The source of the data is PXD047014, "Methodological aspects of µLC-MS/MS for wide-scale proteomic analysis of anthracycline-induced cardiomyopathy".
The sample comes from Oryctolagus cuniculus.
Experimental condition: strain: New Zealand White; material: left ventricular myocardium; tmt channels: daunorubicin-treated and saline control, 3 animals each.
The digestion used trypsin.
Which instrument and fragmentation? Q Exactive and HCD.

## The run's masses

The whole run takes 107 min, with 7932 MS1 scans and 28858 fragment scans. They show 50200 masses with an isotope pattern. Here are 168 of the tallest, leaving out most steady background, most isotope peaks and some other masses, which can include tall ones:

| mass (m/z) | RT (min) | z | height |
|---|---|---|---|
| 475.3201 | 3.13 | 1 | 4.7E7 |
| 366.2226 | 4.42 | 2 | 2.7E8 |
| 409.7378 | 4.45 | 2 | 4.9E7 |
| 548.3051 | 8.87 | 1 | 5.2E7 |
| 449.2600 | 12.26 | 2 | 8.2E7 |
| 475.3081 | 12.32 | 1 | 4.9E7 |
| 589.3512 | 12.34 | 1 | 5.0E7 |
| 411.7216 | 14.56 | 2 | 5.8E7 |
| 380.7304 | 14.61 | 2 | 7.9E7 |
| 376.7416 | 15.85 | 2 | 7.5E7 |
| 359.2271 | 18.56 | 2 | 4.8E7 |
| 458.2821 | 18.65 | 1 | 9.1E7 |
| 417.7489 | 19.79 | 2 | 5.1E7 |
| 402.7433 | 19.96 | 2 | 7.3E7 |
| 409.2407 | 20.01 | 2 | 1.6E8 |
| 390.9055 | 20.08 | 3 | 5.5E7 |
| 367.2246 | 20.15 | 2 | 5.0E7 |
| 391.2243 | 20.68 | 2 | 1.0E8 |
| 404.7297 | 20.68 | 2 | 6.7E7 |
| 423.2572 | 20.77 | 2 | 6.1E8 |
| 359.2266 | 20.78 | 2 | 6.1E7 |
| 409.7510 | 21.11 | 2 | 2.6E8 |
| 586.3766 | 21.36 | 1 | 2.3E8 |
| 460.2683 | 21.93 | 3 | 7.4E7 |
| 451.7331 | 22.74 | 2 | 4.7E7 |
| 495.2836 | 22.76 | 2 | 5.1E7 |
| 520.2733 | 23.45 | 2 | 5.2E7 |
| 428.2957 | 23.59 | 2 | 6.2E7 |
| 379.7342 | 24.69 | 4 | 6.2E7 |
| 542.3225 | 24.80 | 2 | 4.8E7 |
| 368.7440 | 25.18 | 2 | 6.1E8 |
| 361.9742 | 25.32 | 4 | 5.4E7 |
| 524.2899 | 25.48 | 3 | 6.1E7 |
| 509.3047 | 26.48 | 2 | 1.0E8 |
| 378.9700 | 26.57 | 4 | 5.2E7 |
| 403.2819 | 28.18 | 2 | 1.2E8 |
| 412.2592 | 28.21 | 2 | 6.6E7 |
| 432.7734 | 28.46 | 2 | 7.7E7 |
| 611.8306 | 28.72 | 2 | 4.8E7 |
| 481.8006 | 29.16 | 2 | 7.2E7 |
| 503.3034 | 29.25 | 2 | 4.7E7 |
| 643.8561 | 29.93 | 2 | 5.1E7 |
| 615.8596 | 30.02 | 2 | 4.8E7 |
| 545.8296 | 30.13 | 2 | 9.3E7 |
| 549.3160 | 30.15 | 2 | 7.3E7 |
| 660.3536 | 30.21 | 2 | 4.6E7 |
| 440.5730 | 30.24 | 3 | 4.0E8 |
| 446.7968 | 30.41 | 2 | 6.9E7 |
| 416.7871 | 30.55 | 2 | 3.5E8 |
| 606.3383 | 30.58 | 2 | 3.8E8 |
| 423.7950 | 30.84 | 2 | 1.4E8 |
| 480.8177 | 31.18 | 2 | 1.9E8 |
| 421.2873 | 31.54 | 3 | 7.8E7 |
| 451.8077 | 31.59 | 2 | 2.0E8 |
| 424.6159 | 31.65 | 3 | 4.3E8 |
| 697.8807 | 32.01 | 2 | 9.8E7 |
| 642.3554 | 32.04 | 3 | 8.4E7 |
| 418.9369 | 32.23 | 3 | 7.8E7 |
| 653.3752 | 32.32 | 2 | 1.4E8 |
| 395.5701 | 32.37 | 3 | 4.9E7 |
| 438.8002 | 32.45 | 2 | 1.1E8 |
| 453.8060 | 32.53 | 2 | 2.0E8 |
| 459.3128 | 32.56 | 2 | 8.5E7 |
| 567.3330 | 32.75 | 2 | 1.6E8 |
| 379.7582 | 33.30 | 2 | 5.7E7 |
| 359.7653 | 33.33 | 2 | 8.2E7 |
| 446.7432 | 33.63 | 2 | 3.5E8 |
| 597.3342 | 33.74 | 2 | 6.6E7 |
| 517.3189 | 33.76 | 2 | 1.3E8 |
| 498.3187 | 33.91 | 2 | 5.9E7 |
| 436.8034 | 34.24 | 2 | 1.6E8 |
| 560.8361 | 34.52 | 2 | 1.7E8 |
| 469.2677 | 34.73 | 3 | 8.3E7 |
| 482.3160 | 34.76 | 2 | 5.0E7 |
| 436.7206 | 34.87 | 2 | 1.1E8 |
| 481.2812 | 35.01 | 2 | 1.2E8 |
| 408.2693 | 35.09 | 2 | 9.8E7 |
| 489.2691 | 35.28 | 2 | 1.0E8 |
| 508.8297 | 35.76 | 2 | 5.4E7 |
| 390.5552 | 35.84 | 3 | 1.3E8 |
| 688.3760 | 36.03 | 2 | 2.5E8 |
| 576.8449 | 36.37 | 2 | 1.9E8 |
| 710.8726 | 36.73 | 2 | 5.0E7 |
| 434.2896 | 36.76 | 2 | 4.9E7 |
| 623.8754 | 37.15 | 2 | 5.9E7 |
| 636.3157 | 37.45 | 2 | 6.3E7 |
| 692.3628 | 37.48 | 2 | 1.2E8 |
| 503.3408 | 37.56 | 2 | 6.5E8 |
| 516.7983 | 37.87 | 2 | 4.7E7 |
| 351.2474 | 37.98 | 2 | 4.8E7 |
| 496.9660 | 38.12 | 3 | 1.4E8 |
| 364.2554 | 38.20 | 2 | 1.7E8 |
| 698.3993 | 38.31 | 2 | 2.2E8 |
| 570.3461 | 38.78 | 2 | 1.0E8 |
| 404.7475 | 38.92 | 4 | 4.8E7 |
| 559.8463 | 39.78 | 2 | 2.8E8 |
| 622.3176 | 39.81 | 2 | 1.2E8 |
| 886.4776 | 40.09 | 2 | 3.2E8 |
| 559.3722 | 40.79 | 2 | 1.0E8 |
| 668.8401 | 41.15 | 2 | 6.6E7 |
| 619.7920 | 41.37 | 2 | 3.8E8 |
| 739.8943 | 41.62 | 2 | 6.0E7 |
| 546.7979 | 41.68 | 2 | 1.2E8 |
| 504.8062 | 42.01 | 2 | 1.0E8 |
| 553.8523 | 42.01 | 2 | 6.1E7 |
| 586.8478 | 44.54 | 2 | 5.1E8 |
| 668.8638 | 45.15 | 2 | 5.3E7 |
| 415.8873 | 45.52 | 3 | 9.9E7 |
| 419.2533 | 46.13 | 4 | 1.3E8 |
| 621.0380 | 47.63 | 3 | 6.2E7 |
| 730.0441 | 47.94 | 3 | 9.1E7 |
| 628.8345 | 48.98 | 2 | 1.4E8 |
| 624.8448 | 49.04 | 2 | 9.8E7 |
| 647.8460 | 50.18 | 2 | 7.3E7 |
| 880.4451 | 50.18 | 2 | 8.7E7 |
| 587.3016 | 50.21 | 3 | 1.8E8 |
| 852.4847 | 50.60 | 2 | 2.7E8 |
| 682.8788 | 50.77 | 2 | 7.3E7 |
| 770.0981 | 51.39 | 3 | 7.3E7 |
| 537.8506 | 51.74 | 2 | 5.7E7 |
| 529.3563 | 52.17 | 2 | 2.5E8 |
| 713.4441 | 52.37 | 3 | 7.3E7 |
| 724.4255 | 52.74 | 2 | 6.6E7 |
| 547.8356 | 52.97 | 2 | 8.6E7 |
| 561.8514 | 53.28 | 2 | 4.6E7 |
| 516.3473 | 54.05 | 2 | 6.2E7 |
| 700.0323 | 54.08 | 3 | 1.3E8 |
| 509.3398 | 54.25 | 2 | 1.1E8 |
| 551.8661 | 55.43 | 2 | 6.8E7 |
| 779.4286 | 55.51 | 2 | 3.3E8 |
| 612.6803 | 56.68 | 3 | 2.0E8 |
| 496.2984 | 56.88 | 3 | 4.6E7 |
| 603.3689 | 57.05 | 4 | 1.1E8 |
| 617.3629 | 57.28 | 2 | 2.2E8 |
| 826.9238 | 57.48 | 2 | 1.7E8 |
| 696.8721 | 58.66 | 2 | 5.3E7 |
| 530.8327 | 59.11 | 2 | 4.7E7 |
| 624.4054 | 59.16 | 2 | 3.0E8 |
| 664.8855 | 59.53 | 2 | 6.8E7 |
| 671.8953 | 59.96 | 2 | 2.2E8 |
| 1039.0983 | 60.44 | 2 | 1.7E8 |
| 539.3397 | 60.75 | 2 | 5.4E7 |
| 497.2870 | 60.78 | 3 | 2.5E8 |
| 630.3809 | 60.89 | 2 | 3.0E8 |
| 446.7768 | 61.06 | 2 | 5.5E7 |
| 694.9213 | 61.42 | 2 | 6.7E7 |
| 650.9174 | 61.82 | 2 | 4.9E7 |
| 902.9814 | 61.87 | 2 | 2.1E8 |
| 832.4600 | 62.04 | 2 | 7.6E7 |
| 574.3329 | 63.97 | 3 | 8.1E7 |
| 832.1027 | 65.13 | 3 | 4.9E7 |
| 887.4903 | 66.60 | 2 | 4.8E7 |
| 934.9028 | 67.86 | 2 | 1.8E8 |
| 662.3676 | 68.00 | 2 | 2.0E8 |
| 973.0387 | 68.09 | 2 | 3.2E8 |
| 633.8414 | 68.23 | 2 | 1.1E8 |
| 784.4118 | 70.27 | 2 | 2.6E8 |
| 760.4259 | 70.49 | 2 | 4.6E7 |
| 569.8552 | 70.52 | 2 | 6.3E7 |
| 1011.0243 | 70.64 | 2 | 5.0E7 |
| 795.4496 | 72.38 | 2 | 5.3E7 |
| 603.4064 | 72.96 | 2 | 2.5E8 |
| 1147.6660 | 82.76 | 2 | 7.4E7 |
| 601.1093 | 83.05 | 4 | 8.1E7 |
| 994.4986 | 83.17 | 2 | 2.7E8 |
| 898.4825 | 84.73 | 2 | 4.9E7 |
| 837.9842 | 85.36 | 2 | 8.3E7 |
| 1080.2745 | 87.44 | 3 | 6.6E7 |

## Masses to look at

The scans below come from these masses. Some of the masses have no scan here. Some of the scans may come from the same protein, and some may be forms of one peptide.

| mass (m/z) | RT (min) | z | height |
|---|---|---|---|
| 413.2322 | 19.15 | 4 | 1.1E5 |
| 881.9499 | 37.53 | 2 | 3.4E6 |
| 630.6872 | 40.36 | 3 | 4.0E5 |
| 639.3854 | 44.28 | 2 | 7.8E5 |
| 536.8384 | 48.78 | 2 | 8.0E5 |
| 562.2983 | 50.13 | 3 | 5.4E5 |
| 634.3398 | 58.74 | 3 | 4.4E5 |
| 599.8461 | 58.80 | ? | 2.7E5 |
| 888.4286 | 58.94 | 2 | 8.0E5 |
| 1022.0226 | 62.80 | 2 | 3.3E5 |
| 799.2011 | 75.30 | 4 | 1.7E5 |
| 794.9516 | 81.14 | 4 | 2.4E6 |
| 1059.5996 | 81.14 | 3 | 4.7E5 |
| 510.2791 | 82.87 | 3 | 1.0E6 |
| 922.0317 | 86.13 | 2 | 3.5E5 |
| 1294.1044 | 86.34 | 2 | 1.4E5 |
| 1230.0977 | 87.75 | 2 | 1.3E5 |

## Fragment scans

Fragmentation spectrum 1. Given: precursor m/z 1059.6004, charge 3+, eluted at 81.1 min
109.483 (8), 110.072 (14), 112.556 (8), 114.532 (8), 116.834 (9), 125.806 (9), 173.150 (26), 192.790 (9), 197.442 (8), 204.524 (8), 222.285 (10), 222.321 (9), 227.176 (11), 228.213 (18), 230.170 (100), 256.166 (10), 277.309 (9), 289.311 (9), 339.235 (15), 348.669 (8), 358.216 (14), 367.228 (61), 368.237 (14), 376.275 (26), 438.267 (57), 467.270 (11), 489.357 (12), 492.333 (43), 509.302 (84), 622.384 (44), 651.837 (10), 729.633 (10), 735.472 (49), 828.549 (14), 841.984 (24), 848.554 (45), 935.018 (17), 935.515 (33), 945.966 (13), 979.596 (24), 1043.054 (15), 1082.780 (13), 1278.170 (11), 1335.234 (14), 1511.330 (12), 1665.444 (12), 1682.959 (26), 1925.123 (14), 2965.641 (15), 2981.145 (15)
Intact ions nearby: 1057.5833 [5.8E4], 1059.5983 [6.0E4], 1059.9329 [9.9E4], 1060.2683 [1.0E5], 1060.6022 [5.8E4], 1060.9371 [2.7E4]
Candidate: [TMT6plex]-HAAILIMLTDGEPTEGVTDRPQILK[TMT6plex] - very strong, 99%
From: Inter-alpha-trypsin inhibitor heavy chain H1 (ITIH1, G1T0J6)
Peak annotations: 376.275 = y1+ | 489.357 = y2+ | 492.333 = y6++ | 1682.959 = y13+ | 841.984 = y13++ | 935.018 = y15++ | 1043.054 = y17++ | 367.228 = b1+ | 438.267 = b2+ | 509.302 = b3+ | 622.384 = b4+ | 735.472 = b5+ | 368.237 = b5++ | 848.554 = b6+ | 979.596 = b7+ | 339.235 = a1+ | 227.176 = internal IL | 256.166 = internal AAI | 358.216 = internal LIM | 110.072 = immonium H | 230.170 = whole tag | 935.515 = y15++ 13C

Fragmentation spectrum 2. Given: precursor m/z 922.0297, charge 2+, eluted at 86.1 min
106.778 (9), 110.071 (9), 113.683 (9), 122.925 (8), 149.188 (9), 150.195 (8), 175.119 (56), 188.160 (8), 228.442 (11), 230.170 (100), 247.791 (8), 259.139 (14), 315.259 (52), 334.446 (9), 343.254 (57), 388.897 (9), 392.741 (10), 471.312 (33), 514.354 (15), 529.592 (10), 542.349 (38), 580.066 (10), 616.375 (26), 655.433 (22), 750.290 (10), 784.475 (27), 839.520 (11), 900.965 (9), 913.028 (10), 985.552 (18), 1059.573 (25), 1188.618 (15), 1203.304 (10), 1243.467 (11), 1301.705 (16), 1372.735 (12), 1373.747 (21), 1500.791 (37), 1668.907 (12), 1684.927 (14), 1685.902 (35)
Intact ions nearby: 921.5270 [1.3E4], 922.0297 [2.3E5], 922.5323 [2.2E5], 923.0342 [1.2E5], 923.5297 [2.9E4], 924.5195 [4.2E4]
Candidate: [TMT6plex]-IQALESNLENLLTR - very strong, 99%
From: TBC1 domain family member 4 (TBC1D4, A0A5F9C858)
Peak annotations: 175.119 = y1+ | 616.375 = y5+ | 1059.573 = y9+ | 1188.618 = y10+ | 1301.705 = y11+ | 1372.735 = y12+ | 1500.791 = y13+ | 343.254 = b1+ | 471.312 = b2+ | 542.349 = b3+ | 655.433 = b4+ | 784.475 = b5+ | 985.552 = b7+ | 259.139 = y2-NH3+ | 315.259 = a1+ | 514.354 = a3+ | 913.028 = prec-H2O++ | 230.170 = whole tag

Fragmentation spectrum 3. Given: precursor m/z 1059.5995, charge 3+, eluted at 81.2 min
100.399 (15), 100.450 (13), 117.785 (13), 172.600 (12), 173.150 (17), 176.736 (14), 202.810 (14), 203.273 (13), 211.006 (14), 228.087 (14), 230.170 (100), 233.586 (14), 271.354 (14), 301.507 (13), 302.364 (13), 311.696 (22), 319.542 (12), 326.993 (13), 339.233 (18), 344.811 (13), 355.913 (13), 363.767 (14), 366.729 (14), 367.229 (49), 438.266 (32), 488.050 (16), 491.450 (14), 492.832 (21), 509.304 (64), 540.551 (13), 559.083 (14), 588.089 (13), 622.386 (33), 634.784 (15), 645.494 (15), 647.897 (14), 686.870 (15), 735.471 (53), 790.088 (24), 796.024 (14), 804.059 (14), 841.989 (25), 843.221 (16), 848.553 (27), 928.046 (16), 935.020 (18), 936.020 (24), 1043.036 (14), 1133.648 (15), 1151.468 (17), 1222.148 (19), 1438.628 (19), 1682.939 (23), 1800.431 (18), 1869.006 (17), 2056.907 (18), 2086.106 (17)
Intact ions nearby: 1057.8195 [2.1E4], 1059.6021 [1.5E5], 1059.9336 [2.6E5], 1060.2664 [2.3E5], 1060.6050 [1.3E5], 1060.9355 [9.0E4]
Same precursor as scan 1 and at about the same time. The peaks in common include that scan's b3+, b4+, b5+, b6+, y13+, y13++, y15++ and y17++.
Candidate: [TMT6plex]-HAAILIMLTDGEPTEGVTDRPQILK[TMT6plex] - strong, 90%
From: Inter-alpha-trypsin inhibitor heavy chain H1 (ITIH1, G1T0J6)
Peak annotations: 1682.939 = y13+ | 841.989 = y13++ | 1869.006 = y15+ | 935.020 = y15++ | 1043.036 = y17++ | 367.229 = b1+ | 438.266 = b2+ | 509.304 = b3+ | 622.386 = b4+ | 311.696 = b4++ | 735.471 = b5+ | 848.553 = b6+ | 339.233 = a1+ | 230.170 = whole tag

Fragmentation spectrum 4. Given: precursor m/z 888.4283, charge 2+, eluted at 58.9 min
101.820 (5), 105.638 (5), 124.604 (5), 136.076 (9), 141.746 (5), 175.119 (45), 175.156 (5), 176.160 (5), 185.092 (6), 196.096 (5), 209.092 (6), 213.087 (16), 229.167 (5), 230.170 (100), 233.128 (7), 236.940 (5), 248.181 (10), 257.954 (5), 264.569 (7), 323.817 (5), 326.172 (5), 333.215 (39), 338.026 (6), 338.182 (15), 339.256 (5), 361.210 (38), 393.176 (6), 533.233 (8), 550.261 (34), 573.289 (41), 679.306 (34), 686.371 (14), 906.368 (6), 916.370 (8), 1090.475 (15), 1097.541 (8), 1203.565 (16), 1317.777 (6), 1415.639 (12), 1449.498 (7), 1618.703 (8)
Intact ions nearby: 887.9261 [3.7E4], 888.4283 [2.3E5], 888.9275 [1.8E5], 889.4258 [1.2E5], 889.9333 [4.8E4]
Candidate: [TMT6plex]-MPDLPGAADEPYDR - strong, 90%
From: Kynurenine--oxoglutarate transaminase 1 (KYAT1, G1TJ79)
Peak annotations: 175.119 = y1+ | 550.261 = y4+ | 679.306 = y5+ | 1090.475 = y10+ | 1203.565 = y11+ | 1415.639 = y13+ | 361.210 = b1+ | 573.289 = b3+ | 686.371 = b4+ | 1097.541 = b9+ | 533.233 = y4-NH3+ | 333.215 = a1+ | 185.092 = internal PD-CO | 213.087 = internal PD | 326.172 = internal PDL | 136.076 = immonium Y | 230.170 = whole tag

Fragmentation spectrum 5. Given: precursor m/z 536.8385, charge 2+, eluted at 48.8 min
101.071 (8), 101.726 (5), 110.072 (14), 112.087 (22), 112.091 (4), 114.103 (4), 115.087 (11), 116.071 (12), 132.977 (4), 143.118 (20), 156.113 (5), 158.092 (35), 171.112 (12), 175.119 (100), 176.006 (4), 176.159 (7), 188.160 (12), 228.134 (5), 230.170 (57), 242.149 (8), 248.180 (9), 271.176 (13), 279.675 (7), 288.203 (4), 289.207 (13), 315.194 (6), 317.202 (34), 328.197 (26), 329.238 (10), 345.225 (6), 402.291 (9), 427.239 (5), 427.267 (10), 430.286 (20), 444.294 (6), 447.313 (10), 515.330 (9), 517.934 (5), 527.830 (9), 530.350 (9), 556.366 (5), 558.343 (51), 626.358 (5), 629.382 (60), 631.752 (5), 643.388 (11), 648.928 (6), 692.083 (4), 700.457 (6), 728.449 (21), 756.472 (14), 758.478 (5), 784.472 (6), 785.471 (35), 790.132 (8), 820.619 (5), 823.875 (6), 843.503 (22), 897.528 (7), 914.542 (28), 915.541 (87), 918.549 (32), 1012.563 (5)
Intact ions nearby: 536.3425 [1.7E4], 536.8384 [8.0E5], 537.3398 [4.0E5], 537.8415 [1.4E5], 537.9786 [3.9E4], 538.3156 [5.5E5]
Candidate: [TMT6plex]-SLQAVGLR - very strong, 99%
From: Kynurenine--oxoglutarate transaminase 1 (KYAT1, G1TJ79)
Peak annotations: 175.119 = y1+ | 288.203 = y2+ | 345.225 = y3+ | 444.294 = y4+ | 515.330 = y5+ | 643.388 = y6+ | 756.472 = y7+ | 317.202 = b1+ | 430.286 = b2+ | 558.343 = b3+ | 629.382 = b4+ | 728.449 = b5+ | 785.471 = b6+ | 158.092 = y1-NH3+ | 271.176 = y2-NH3+ | 328.197 = y3-NH3+ | 427.267 = y4-NH3+ | 626.358 = y6-NH3+ | 289.207 = a1+ | 402.291 = a2+ | 530.350 = a3+ | 700.457 = a5+ | 527.830 = prec-H2O++ | 143.118 = internal AV-CO | 171.112 = internal AV | 228.134 = internal AVG | 242.149 = internal LQ | 101.071 = immonium Q | 112.087 = immonium R-NH3 | 230.170 = whole tag

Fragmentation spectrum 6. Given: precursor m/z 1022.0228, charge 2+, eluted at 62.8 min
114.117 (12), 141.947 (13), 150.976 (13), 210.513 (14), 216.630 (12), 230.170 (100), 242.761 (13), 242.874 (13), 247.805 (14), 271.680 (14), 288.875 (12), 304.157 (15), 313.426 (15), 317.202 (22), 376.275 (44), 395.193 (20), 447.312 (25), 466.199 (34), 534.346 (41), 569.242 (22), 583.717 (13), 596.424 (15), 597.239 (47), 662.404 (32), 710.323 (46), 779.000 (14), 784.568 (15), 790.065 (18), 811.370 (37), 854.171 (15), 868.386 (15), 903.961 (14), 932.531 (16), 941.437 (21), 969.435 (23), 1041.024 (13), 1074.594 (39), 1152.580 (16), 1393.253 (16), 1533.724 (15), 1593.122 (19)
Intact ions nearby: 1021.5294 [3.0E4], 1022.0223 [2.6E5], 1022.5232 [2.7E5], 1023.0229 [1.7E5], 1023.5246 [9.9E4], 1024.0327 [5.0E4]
Candidate: [TMT6plex]-SC[Methylthio]MLTGTPESVQSAK[TMT6plex] - very strong, 99%
From: Far upstream element-binding protein 1 (FUBP1, A0A5F9CR74)
Peak annotations: 376.275 = y1+ | 447.312 = y2+ | 534.346 = y3+ | 662.404 = y4+ | 1074.594 = y8+ | 317.202 = b1+ | 466.199 = b2+ | 597.239 = b3+ | 710.323 = b4+ | 811.370 = b5+ | 868.386 = b6+ | 969.435 = b7+ | 569.242 = a3+ | 230.170 = whole tag

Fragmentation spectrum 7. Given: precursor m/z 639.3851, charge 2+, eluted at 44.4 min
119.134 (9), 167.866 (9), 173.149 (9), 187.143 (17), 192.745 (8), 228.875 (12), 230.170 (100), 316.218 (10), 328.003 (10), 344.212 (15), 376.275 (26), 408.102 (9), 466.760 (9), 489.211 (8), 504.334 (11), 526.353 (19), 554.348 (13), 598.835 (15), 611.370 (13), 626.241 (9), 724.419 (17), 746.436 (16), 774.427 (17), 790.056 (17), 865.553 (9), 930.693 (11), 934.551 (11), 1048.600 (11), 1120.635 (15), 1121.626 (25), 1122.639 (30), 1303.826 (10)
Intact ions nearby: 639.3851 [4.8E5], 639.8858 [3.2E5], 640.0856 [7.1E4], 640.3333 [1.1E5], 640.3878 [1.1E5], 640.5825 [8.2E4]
Candidate: [TMT6plex]-GGPLGYQK[TMT6plex] - very strong, 98%
From: ADAMTS like 4 (ADAMTSL4, G1SEC6)
Peak annotations: 376.275 = y1+ | 504.334 = y2+ | 724.419 = y4+ | 934.551 = y6+ | 344.212 = b2+ | 554.348 = b4+ | 611.370 = b5+ | 774.427 = b6+ | 316.218 = a2+ | 526.353 = a4+ | 746.436 = a6+ | 230.170 = whole tag

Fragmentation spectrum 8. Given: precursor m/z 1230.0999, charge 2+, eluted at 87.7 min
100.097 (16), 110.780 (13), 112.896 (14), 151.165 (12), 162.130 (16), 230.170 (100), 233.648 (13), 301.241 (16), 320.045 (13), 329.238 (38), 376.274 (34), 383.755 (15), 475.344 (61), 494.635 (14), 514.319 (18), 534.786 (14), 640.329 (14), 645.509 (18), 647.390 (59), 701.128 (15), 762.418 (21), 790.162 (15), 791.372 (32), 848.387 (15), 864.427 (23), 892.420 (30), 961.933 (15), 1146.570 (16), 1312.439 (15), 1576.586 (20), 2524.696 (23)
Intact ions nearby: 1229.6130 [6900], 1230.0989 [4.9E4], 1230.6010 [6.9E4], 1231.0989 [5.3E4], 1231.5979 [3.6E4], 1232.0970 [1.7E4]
Candidate: [TMT6plex]-VGQGC[Methylthio]ATPLALFC[Methylthio]DDGDVK[TMT6plex] - strong, 90%
From: PrdX deacylase domain-containing protein 1 (LOC100358851, G1T1R0)
Peak annotations: 376.274 = y1+ | 475.344 = y2+ | 647.390 = y4+ | 762.418 = y5+ | 329.238 = b1+ | 514.319 = b3+ | 791.372 = b6+ | 892.420 = b7+ | 301.241 = a1+ | 864.427 = a7+ | 230.170 = whole tag

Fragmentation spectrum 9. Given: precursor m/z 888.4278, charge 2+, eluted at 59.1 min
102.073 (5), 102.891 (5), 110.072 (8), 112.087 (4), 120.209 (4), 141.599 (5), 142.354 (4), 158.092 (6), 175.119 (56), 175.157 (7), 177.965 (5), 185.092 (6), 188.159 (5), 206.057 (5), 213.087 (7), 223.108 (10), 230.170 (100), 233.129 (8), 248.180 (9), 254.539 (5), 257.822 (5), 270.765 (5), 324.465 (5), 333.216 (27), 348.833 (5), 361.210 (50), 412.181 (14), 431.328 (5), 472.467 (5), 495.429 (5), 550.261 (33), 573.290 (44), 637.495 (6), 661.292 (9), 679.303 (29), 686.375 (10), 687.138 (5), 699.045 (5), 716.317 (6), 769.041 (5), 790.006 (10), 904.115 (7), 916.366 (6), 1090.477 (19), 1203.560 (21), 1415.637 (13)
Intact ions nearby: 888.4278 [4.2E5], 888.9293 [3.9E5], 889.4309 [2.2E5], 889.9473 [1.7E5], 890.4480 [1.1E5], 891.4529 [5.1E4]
The same precursor as scan 4 and at about the same time. Recurring here: that scan's b3+, b4+, y1+, y4+, y5+, y10+, y11+ and y13+.
Candidate: [TMT6plex]-MPDLPGAADEPYDR - strong, 90%
From: Kynurenine--oxoglutarate transaminase 1 (KYAT1, G1TJ79)
Peak annotations: 175.119 = y1+ | 550.261 = y4+ | 679.303 = y5+ | 1090.477 = y10+ | 1203.560 = y11+ | 1415.637 = y13+ | 361.210 = b1+ | 573.290 = b3+ | 686.375 = b4+ | 158.092 = y1-NH3+ | 661.292 = y5-H2O+ | 333.216 = a1+ | 185.092 = internal PD-CO | 213.087 = internal PD | 412.181 = internal PGAAD | 112.087 = immonium R-NH3 | 230.170 = whole tag

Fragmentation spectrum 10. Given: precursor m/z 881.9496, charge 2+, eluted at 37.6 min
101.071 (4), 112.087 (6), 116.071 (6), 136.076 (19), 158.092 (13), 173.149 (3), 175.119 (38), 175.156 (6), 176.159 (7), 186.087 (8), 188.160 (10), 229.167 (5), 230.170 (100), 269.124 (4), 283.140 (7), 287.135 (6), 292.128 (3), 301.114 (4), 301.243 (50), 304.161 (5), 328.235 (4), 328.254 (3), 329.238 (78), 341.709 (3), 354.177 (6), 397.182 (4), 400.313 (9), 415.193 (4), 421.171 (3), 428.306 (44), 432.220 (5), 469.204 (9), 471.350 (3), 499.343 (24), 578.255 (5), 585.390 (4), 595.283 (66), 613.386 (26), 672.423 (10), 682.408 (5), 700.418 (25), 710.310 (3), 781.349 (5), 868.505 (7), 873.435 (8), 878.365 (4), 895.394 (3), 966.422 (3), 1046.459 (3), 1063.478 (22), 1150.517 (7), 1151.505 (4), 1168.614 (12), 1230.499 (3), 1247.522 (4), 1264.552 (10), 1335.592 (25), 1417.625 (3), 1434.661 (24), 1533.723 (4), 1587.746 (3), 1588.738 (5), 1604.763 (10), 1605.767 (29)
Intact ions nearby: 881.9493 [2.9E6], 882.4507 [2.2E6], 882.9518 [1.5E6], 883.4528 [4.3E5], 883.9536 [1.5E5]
Candidate: [TMT6plex]-VVANSPANADYQER - very strong, 99%
From: LIM domain binding 3 (LDB3, A0A5F9D198)
Peak annotations: 175.119 = y1+ | 304.161 = y2+ | 432.220 = y3+ | 595.283 = y4+ | 710.310 = y5+ | 781.349 = y6+ | 895.394 = y7+ | 966.422 = y8+ | 1063.478 = y9+ | 1150.517 = y10+ | 1264.552 = y11+ | 1335.592 = y12+ | 1434.661 = y13+ | 329.238 = b1+ | 428.306 = b2+ | 499.343 = b3+ | 613.386 = b4+ | 700.418 = b5+ | 868.505 = b7+ | 1168.614 = b10+ | 158.092 = y1-NH3+ | 287.135 = y2-NH3+ | 415.193 = y3-NH3+ | 578.255 = y4-NH3+ | 878.365 = y7-NH3+ | 1046.459 = y9-NH3+ | 1247.522 = y11-NH3+ | 1417.625 = y13-NH3+ | 682.408 = b5-H2O+ | 301.243 = a1+ | 400.313 = a2+ | 471.350 = a3+ | 585.390 = a4+ | 672.423 = a5+ | 873.435 = prec-NH3++ | 186.087 = internal AN | 283.140 = internal PAN | 292.128 = internal YQ | 301.114 = internal NAD | 354.177 = internal PANA | 421.171 = internal YQE | 469.204 = internal PANAD | 101.071 = immonium Q | 112.087 = immonium R-NH3 | 136.076 = immonium Y | 230.170 = whole tag

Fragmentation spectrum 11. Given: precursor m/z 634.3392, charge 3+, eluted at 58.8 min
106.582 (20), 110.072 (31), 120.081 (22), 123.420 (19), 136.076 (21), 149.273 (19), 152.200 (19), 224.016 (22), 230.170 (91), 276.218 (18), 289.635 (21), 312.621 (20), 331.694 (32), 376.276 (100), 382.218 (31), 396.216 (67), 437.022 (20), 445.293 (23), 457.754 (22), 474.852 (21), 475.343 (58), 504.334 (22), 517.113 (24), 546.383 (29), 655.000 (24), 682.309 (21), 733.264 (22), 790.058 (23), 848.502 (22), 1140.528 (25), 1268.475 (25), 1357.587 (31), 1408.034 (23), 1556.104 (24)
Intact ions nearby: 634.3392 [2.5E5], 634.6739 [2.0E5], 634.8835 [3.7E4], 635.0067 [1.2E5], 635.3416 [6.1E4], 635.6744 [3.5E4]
Candidate: not identified

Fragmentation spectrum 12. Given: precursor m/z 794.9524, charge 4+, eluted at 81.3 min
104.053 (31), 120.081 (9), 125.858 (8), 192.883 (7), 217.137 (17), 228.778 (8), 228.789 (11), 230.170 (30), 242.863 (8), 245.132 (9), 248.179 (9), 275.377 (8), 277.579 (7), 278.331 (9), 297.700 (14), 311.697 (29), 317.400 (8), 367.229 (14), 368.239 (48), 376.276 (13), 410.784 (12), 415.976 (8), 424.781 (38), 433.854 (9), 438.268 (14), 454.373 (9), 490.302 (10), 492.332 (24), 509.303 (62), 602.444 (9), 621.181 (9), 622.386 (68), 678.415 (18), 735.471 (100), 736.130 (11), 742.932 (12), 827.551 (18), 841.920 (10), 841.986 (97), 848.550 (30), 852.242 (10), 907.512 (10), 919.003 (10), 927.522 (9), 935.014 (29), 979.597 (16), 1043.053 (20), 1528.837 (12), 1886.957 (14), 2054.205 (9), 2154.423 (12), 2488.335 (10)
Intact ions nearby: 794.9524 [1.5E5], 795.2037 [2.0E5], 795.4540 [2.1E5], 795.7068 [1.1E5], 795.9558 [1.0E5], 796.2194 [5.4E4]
The same neutral mass as scan 1, at another charge and at about the same time. Shared peaks include scan 1's b5++, b6+, b7+, y1+, y6++, y13++, y15++ and y17++.
Candidate: [TMT6plex]-HAAILIMLTDGEPTEGVTDRPQILK[TMT6plex] - very strong, 99%
From: Inter-alpha-trypsin inhibitor heavy chain H1 (ITIH1, G1T0J6)
Peak annotations: 376.276 = y1+ | 602.444 = y3+ | 827.551 = y5+ | 492.332 = y6++ | 678.415 = y10++ | 742.932 = y11++ | 841.986 = y13++ | 935.014 = y15++ | 1043.053 = y17++ | 367.229 = b1+ | 438.268 = b2+ | 509.303 = b3+ | 622.386 = b4+ | 311.697 = b4++ | 735.471 = b5+ | 368.239 = b5++ | 848.550 = b6+ | 424.781 = b6++ | 979.597 = b7+ | 490.302 = b7++ | 217.137 = internal IM-CO | 245.132 = internal IM | 104.053 = immonium M | 230.170 = whole tag

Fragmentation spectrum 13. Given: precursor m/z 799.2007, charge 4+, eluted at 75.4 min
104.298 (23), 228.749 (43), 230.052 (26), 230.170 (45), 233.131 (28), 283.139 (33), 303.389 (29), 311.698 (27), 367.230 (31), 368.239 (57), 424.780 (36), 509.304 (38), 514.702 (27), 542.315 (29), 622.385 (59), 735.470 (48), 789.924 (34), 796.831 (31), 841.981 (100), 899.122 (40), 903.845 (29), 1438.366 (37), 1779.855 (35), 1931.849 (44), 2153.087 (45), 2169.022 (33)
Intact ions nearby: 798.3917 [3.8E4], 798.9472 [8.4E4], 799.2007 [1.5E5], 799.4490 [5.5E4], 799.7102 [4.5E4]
Candidate: [TMT6plex]-HAAILIM[Oxidation]LTDGEPTEGVTDRPQILK[TMT6plex] selected as M+1 - strong, 85%
From: Inter-alpha-trypsin inhibitor heavy chain H1 (ITIH1, G1T0J6)
Peak annotations: 841.981 = y13++ | 367.230 = b1+ | 509.304 = b3+ | 622.385 = b4+ | 311.698 = b4++ | 735.470 = b5+ | 368.239 = b5++ | 424.780 = b6++ | 230.170 = whole tag

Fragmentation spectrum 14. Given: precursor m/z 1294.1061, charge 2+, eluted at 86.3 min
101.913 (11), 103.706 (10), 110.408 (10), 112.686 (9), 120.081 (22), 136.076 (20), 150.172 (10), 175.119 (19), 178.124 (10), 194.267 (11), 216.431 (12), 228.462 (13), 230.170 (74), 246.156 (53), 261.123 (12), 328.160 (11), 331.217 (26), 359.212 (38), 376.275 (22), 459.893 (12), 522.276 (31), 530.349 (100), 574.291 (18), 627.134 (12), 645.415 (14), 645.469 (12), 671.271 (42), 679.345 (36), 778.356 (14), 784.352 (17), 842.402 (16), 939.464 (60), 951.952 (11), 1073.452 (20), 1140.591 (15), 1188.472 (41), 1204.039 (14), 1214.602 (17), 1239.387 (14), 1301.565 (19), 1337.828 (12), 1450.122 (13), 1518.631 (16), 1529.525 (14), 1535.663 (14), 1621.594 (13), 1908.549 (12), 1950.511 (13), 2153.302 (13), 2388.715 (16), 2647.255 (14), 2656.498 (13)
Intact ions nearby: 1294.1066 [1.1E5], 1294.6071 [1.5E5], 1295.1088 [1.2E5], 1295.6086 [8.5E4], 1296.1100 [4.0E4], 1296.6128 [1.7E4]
Candidate: [TMT6plex]-EYC[Methylthio]ISSDDLFSLPYC[Methylthio]PGK[TMT6plex] - very strong, 99%
From: Thioredoxin reductase 1, cytoplasmic (TXNRD1, G1SKS9)
Peak annotations: 376.275 = y1+ | 530.349 = y3+ | 679.345 = y4+ | 842.402 = y5+ | 939.464 = y6+ | 359.212 = b1+ | 522.276 = b2+ | 671.271 = b3+ | 784.352 = b4+ | 1073.452 = b7+ | 1188.472 = b8+ | 1301.565 = b9+ | 1535.663 = b11+ | 331.217 = a1+ | 261.123 = internal PY | 120.081 = immonium F | 136.076 = immonium Y | 230.170 = whole tag

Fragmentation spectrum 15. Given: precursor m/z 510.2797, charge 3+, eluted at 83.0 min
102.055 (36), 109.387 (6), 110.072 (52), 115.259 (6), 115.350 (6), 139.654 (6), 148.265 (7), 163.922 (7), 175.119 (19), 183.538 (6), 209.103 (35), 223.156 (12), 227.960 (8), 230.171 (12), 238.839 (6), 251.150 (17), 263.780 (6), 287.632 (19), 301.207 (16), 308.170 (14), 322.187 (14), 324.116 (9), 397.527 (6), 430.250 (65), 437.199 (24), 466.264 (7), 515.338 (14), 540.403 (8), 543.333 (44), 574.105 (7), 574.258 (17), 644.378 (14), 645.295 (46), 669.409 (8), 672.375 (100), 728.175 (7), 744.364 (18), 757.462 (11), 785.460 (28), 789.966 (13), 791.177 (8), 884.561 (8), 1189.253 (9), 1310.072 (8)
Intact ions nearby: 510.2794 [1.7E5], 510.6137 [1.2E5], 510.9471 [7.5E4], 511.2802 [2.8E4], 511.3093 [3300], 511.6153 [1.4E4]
Candidate: [TMT6plex]-AELELVAHLC[Methylthio]R - very strong, 99%
From: Kynurenine--oxoglutarate transaminase 1 (KYAT1, G1TJ79)
Peak annotations: 175.119 = y1+ | 324.116 = y2+ | 437.199 = y3+ | 574.258 = y4+ | 287.632 = y4++ | 645.295 = y5+ | 744.364 = y6+ | 301.207 = b1+ | 430.250 = b2+ | 543.333 = b3+ | 672.375 = b4+ | 785.460 = b5+ | 515.338 = a3+ | 644.378 = a4+ | 757.462 = a5+ | 209.103 = internal AH | 223.156 = internal HL-CO | 251.150 = internal HL | 308.170 = internal VAH | 322.187 = internal AHL | 102.055 = immonium E | 110.072 = immonium H | 230.171 = whole tag

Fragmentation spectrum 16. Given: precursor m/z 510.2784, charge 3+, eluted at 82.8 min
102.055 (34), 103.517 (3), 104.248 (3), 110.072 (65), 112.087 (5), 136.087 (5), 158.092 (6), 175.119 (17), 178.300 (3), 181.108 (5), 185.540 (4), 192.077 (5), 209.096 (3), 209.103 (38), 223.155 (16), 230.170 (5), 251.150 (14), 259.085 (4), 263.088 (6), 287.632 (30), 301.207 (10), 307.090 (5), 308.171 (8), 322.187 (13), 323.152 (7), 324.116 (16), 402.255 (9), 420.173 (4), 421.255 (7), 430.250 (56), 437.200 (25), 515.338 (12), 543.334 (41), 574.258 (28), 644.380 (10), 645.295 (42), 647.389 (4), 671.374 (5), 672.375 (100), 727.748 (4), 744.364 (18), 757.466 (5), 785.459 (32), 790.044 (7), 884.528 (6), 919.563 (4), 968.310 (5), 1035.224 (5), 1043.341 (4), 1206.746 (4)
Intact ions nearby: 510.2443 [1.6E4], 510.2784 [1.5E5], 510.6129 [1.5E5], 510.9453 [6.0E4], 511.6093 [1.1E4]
The same precursor as scan 15 and at about the same time. Recurring here: that scan's b5+, y1+, y2+, y3+, y4+, y4++, y5+ and y6+.
Candidate: [TMT6plex]-AELELVAHLC[Methylthio]R - very strong, 99%
From: Kynurenine--oxoglutarate transaminase 1 (KYAT1, G1TJ79)
Peak annotations: 175.119 = y1+ | 324.116 = y2+ | 437.200 = y3+ | 574.258 = y4+ | 287.632 = y4++ | 645.295 = y5+ | 323.152 = y5++ | 744.364 = y6+ | 301.207 = b1+ | 430.250 = b2+ | 543.334 = b3+ | 672.375 = b4+ | 785.459 = b5+ | 884.528 = b6+ | 158.092 = y1-NH3+ | 307.090 = y2-NH3+ | 420.173 = y3-NH3+ | 402.255 = a2+ | 515.338 = a3+ | 644.380 = a4+ | 757.466 = a5+ | 181.108 = internal AH-CO | 209.103 = internal AH | 223.155 = internal HL-CO | 251.150 = internal HL | 263.088 = internal LC[Methylthio] | 308.171 = internal VAH | 322.187 = internal AHL | 421.255 = internal LVAH | 102.055 = immonium E | 110.072 = immonium H | 112.087 = immonium R-NH3 | 230.170 = whole tag

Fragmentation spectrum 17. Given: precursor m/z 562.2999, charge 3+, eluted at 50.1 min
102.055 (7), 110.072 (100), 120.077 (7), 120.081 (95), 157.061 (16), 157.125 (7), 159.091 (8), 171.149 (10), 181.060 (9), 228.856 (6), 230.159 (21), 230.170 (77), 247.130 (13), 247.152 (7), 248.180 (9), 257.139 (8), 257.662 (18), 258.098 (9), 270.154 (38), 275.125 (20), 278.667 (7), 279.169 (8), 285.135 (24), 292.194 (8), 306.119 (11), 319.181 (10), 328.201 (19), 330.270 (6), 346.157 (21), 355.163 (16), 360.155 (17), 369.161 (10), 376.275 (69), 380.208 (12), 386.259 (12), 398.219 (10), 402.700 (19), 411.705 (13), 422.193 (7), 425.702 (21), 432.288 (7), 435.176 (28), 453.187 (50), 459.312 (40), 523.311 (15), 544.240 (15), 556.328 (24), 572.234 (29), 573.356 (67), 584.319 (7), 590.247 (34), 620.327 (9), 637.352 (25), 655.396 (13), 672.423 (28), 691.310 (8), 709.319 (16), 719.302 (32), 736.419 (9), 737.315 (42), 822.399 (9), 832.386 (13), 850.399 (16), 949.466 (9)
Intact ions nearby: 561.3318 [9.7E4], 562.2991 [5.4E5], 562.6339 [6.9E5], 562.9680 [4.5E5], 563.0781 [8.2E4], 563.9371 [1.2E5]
Candidate: EWHHFLVVNM[Oxidation]K[TMT6plex] - very strong, 99%
From: Phosphatidylethanolamine-binding protein 1 (PEBP1, Q8MK67)
Peak annotations: 376.275 = y1+ | 523.311 = y2+ | 637.352 = y3+ | 319.181 = y3++ | 736.419 = y4+ | 453.187 = b3+ | 590.247 = b4+ | 737.315 = b5+ | 369.161 = b5++ | 850.399 = b6+ | 425.702 = b6++ | 949.466 = b7+ | 459.312 = y2-CH4SO+ | 573.356 = y3-CH4SO+ | 620.327 = y3-NH3+ | 672.423 = y4-CH4SO+ | 435.176 = b3-H2O+ | 572.234 = b4-H2O+ | 719.302 = b5-H2O+ | 360.155 = b5-H2O++ | 832.386 = b6-H2O+ | 102.055 = a1+ | 709.319 = a5+ | 822.399 = a6+ | 247.130 = internal HH-CO | 257.139 = internal HF-CO | 275.125 = internal HH | 285.135 = internal HF | 398.219 = internal HFL | 422.193 = internal HHF | 110.072 = immonium H | 120.081 = immonium F | 159.091 = immonium W | 230.170 = whole tag

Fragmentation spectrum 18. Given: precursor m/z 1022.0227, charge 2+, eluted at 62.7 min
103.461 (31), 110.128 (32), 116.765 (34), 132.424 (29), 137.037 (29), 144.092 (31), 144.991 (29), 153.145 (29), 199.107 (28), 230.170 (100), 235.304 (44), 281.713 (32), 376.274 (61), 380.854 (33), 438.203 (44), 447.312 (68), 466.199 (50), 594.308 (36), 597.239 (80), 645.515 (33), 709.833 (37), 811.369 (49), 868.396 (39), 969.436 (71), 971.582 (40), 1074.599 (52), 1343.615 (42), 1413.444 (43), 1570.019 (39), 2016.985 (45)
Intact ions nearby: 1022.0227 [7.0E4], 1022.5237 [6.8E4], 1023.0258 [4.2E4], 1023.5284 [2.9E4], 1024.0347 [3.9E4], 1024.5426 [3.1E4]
The same precursor as scan 6 and at about the same time. The peaks in common include that scan's b2+, b3+, b5+, b6+, b7+, y1+, y2+ and y8+.
Candidate: [TMT6plex]-SC[Methylthio]MLTGTPESVQSAK[TMT6plex] - very strong, 99%
From: Far upstream element-binding protein 1 (FUBP1, A0A5F9CR74)
Peak annotations: 376.274 = y1+ | 447.312 = y2+ | 1074.599 = y8+ | 466.199 = b2+ | 597.239 = b3+ | 811.369 = b5+ | 868.396 = b6+ | 969.436 = b7+ | 438.203 = a2+ | 230.170 = whole tag

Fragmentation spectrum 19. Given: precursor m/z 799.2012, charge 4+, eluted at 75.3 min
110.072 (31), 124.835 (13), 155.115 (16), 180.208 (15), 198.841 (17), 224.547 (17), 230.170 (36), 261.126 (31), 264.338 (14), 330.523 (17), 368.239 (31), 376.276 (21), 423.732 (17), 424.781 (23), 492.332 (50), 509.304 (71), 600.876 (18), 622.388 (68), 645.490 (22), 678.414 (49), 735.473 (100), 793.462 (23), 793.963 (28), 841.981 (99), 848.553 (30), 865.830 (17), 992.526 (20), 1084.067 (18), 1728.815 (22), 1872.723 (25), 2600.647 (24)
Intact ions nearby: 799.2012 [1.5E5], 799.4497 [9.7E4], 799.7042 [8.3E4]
Candidate: [TMT6plex]-HAAILIM[Oxidation]LTDGEPTEGVTDRPQILK[TMT6plex] selected as M+1 - strong, 90%
From: Inter-alpha-trypsin inhibitor heavy chain H1 (ITIH1, G1T0J6)
Peak annotations: 376.276 = y1+ | 492.332 = y6++ | 678.414 = y10++ | 793.462 = y12++ | 841.981 = y13++ | 992.526 = y16++ | 509.304 = b3+ | 622.388 = b4+ | 735.473 = b5+ | 368.239 = b5++ | 848.553 = b6+ | 424.781 = b6++ | 261.126 = internal IM[Oxidation] | 110.072 = immonium H | 230.170 = whole tag | 793.963 = y12++ 13C

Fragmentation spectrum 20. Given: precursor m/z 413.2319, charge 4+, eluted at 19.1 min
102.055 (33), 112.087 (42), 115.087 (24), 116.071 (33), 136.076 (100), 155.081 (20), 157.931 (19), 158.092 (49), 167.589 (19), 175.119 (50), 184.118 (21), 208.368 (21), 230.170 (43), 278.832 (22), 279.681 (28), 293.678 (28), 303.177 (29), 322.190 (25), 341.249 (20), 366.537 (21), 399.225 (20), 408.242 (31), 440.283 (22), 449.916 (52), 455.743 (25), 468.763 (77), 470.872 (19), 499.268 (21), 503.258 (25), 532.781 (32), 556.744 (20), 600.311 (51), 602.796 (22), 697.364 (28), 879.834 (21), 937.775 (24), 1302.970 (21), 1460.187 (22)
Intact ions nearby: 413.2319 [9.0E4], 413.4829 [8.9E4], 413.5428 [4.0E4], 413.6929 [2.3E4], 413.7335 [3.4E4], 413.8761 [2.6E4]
Candidate: [TMT6plex]-RAEGPGRPPAEAGR - very strong, 99%
From: Transforming acidic coiled-coil containing protein 2 (G1U8F7)
Peak annotations: 175.119 = y1+ | 303.177 = y3+ | 503.258 = y5+ | 600.311 = y6+ | 697.364 = y7+ | 455.743 = y9++ | 532.781 = y11++ | 293.678 = b3++ | 322.190 = b4++ | 399.225 = b6++ | 449.916 = b11+++ | 158.092 = y1-NH3+ | 440.283 = b2-NH3+ | 468.763 = b7-NH3++ | 155.081 = internal GP | 102.055 = immonium E | 112.087 = immonium R-NH3 | 230.170 = whole tag

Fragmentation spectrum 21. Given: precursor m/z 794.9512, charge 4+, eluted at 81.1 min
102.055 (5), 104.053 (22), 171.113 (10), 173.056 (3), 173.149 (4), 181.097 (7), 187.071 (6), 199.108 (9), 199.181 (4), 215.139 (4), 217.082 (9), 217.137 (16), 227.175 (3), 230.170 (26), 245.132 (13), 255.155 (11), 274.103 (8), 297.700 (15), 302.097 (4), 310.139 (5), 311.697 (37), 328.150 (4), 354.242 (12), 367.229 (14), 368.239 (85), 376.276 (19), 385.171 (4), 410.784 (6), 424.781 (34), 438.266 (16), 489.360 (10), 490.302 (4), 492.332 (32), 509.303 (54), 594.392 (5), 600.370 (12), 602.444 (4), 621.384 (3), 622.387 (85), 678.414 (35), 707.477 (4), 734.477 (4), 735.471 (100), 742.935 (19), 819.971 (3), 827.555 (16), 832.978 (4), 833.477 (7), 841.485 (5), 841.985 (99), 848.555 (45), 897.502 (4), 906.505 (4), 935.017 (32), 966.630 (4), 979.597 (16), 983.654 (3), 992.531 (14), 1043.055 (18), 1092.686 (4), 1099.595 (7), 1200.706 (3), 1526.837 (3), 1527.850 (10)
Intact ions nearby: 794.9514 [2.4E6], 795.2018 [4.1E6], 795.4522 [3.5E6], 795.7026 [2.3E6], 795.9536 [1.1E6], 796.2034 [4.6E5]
The same neutral mass as scan 3, in a different charge state and at about the same time. The peaks in common include scan 3's b3+, b4+, b4++, b5+, b6+, y13++, y15++ and y17++.
Candidate: [TMT6plex]-HAAILIMLTDGEPTEGVTDRPQILK[TMT6plex] - very strong, 99%
From: Inter-alpha-trypsin inhibitor heavy chain H1 (ITIH1, G1T0J6)
Peak annotations: 376.276 = y1+ | 489.360 = y2+ | 602.444 = y3+ | 827.555 = y5+ | 983.654 = y6+ | 492.332 = y6++ | 600.370 = y8++ | 678.414 = y10++ | 742.935 = y11++ | 841.985 = y13++ | 906.505 = y14++ | 935.017 = y15++ | 992.531 = y16++ | 1043.055 = y17++ | 1099.595 = y18++ | 367.229 = b1+ | 438.266 = b2+ | 509.303 = b3+ | 255.155 = b3++ | 622.387 = b4+ | 311.697 = b4++ | 735.471 = b5+ | 368.239 = b5++ | 848.555 = b6+ | 424.781 = b6++ | 979.597 = b7+ | 490.302 = b7++ | 1092.686 = b8+ | 966.630 = y6-NH3+ | 832.978 = y13-H2O++ | 833.477 = y13-NH3++ | 897.502 = y14-H2O++ | 594.392 = a4+ | 707.477 = a5+ | 171.113 = internal PT-CO | 173.056 = internal DG | 181.097 = internal PT-H2O | 187.071 = internal GE | 199.108 = internal PT | 199.181 = internal IL-CO | 215.139 = internal LT | 217.082 = internal TD | 217.137 = internal IM-CO | 227.175 = internal IL | 245.132 = internal IM | 274.103 = internal TDG | 302.097 = internal DGE | 310.139 = internal EPT-H2O | 328.150 = internal EPT | 385.171 = internal GEPT | 102.055 = immonium E | 104.053 = immonium M | 230.170 = whole tag

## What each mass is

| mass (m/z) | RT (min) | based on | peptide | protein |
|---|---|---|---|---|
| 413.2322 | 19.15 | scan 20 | [TMT6plex]-RAEGPGRPPAEAGR | Transforming acidic coiled-coil containing protein 2 (G1U8F7) |
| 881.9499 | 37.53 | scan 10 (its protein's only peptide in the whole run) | [TMT6plex]-VVANSPANADYQER | LDB3 (rests on one peptide) |
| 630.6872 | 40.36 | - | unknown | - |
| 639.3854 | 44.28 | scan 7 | [TMT6plex]-GGPLGYQK[TMT6plex] | ADAMTSL4 |
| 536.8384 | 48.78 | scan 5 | [TMT6plex]-SLQAVGLR | KYAT1 |
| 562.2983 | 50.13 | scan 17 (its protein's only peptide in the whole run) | EWHHFLVVNM[Oxidation]K[TMT6plex] | PEBP1 (rests on one peptide) |
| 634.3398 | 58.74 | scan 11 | unknown | - |
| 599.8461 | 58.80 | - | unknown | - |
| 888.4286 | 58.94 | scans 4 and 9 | [TMT6plex]-MPDLPGAADEPYDR | KYAT1 |
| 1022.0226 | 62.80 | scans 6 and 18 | [TMT6plex]-SC[Methylthio]MLTGTPESVQSAK[TMT6plex] | FUBP1 |
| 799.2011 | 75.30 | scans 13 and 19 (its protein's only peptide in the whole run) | [TMT6plex]-HAAILIM[Oxidation]LTDGEPTEGVTDRPQILK[TMT6plex] selected as M+1 | ITIH1 (rests on one peptide) |
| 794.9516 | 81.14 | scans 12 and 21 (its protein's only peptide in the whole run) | [TMT6plex]-HAAILIMLTDGEPTEGVTDRPQILK[TMT6plex] | ITIH1 (rests on one peptide) |
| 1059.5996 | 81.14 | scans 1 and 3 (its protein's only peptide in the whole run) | [TMT6plex]-HAAILIMLTDGEPTEGVTDRPQILK[TMT6plex] | ITIH1 (rests on one peptide) |
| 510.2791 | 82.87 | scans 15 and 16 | [TMT6plex]-AELELVAHLC[Methylthio]R | KYAT1 |
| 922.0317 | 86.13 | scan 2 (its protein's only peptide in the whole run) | [TMT6plex]-IQALESNLENLLTR | TBC1D4 (rests on one peptide) |
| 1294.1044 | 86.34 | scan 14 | [TMT6plex]-EYC[Methylthio]ISSDDLFSLPYC[Methylthio]PGK[TMT6plex] | TXNRD1 |
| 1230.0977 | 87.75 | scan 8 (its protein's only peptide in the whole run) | [TMT6plex]-VGQGC[Methylthio]ATPLALFC[Methylthio]DDGDVK[TMT6plex] | PrdX deacylase domain-containing protein 1 (G1T1R0) (rests on one peptide) |

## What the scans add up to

- Scans 4, 5, 9, 15 and 16: 3 peptides of Kynurenine--oxoglutarate transaminase 1 (KYAT1, G1TJ79). These scans cover residues 228-238, 357-364 and 385-398 of its 458 residues.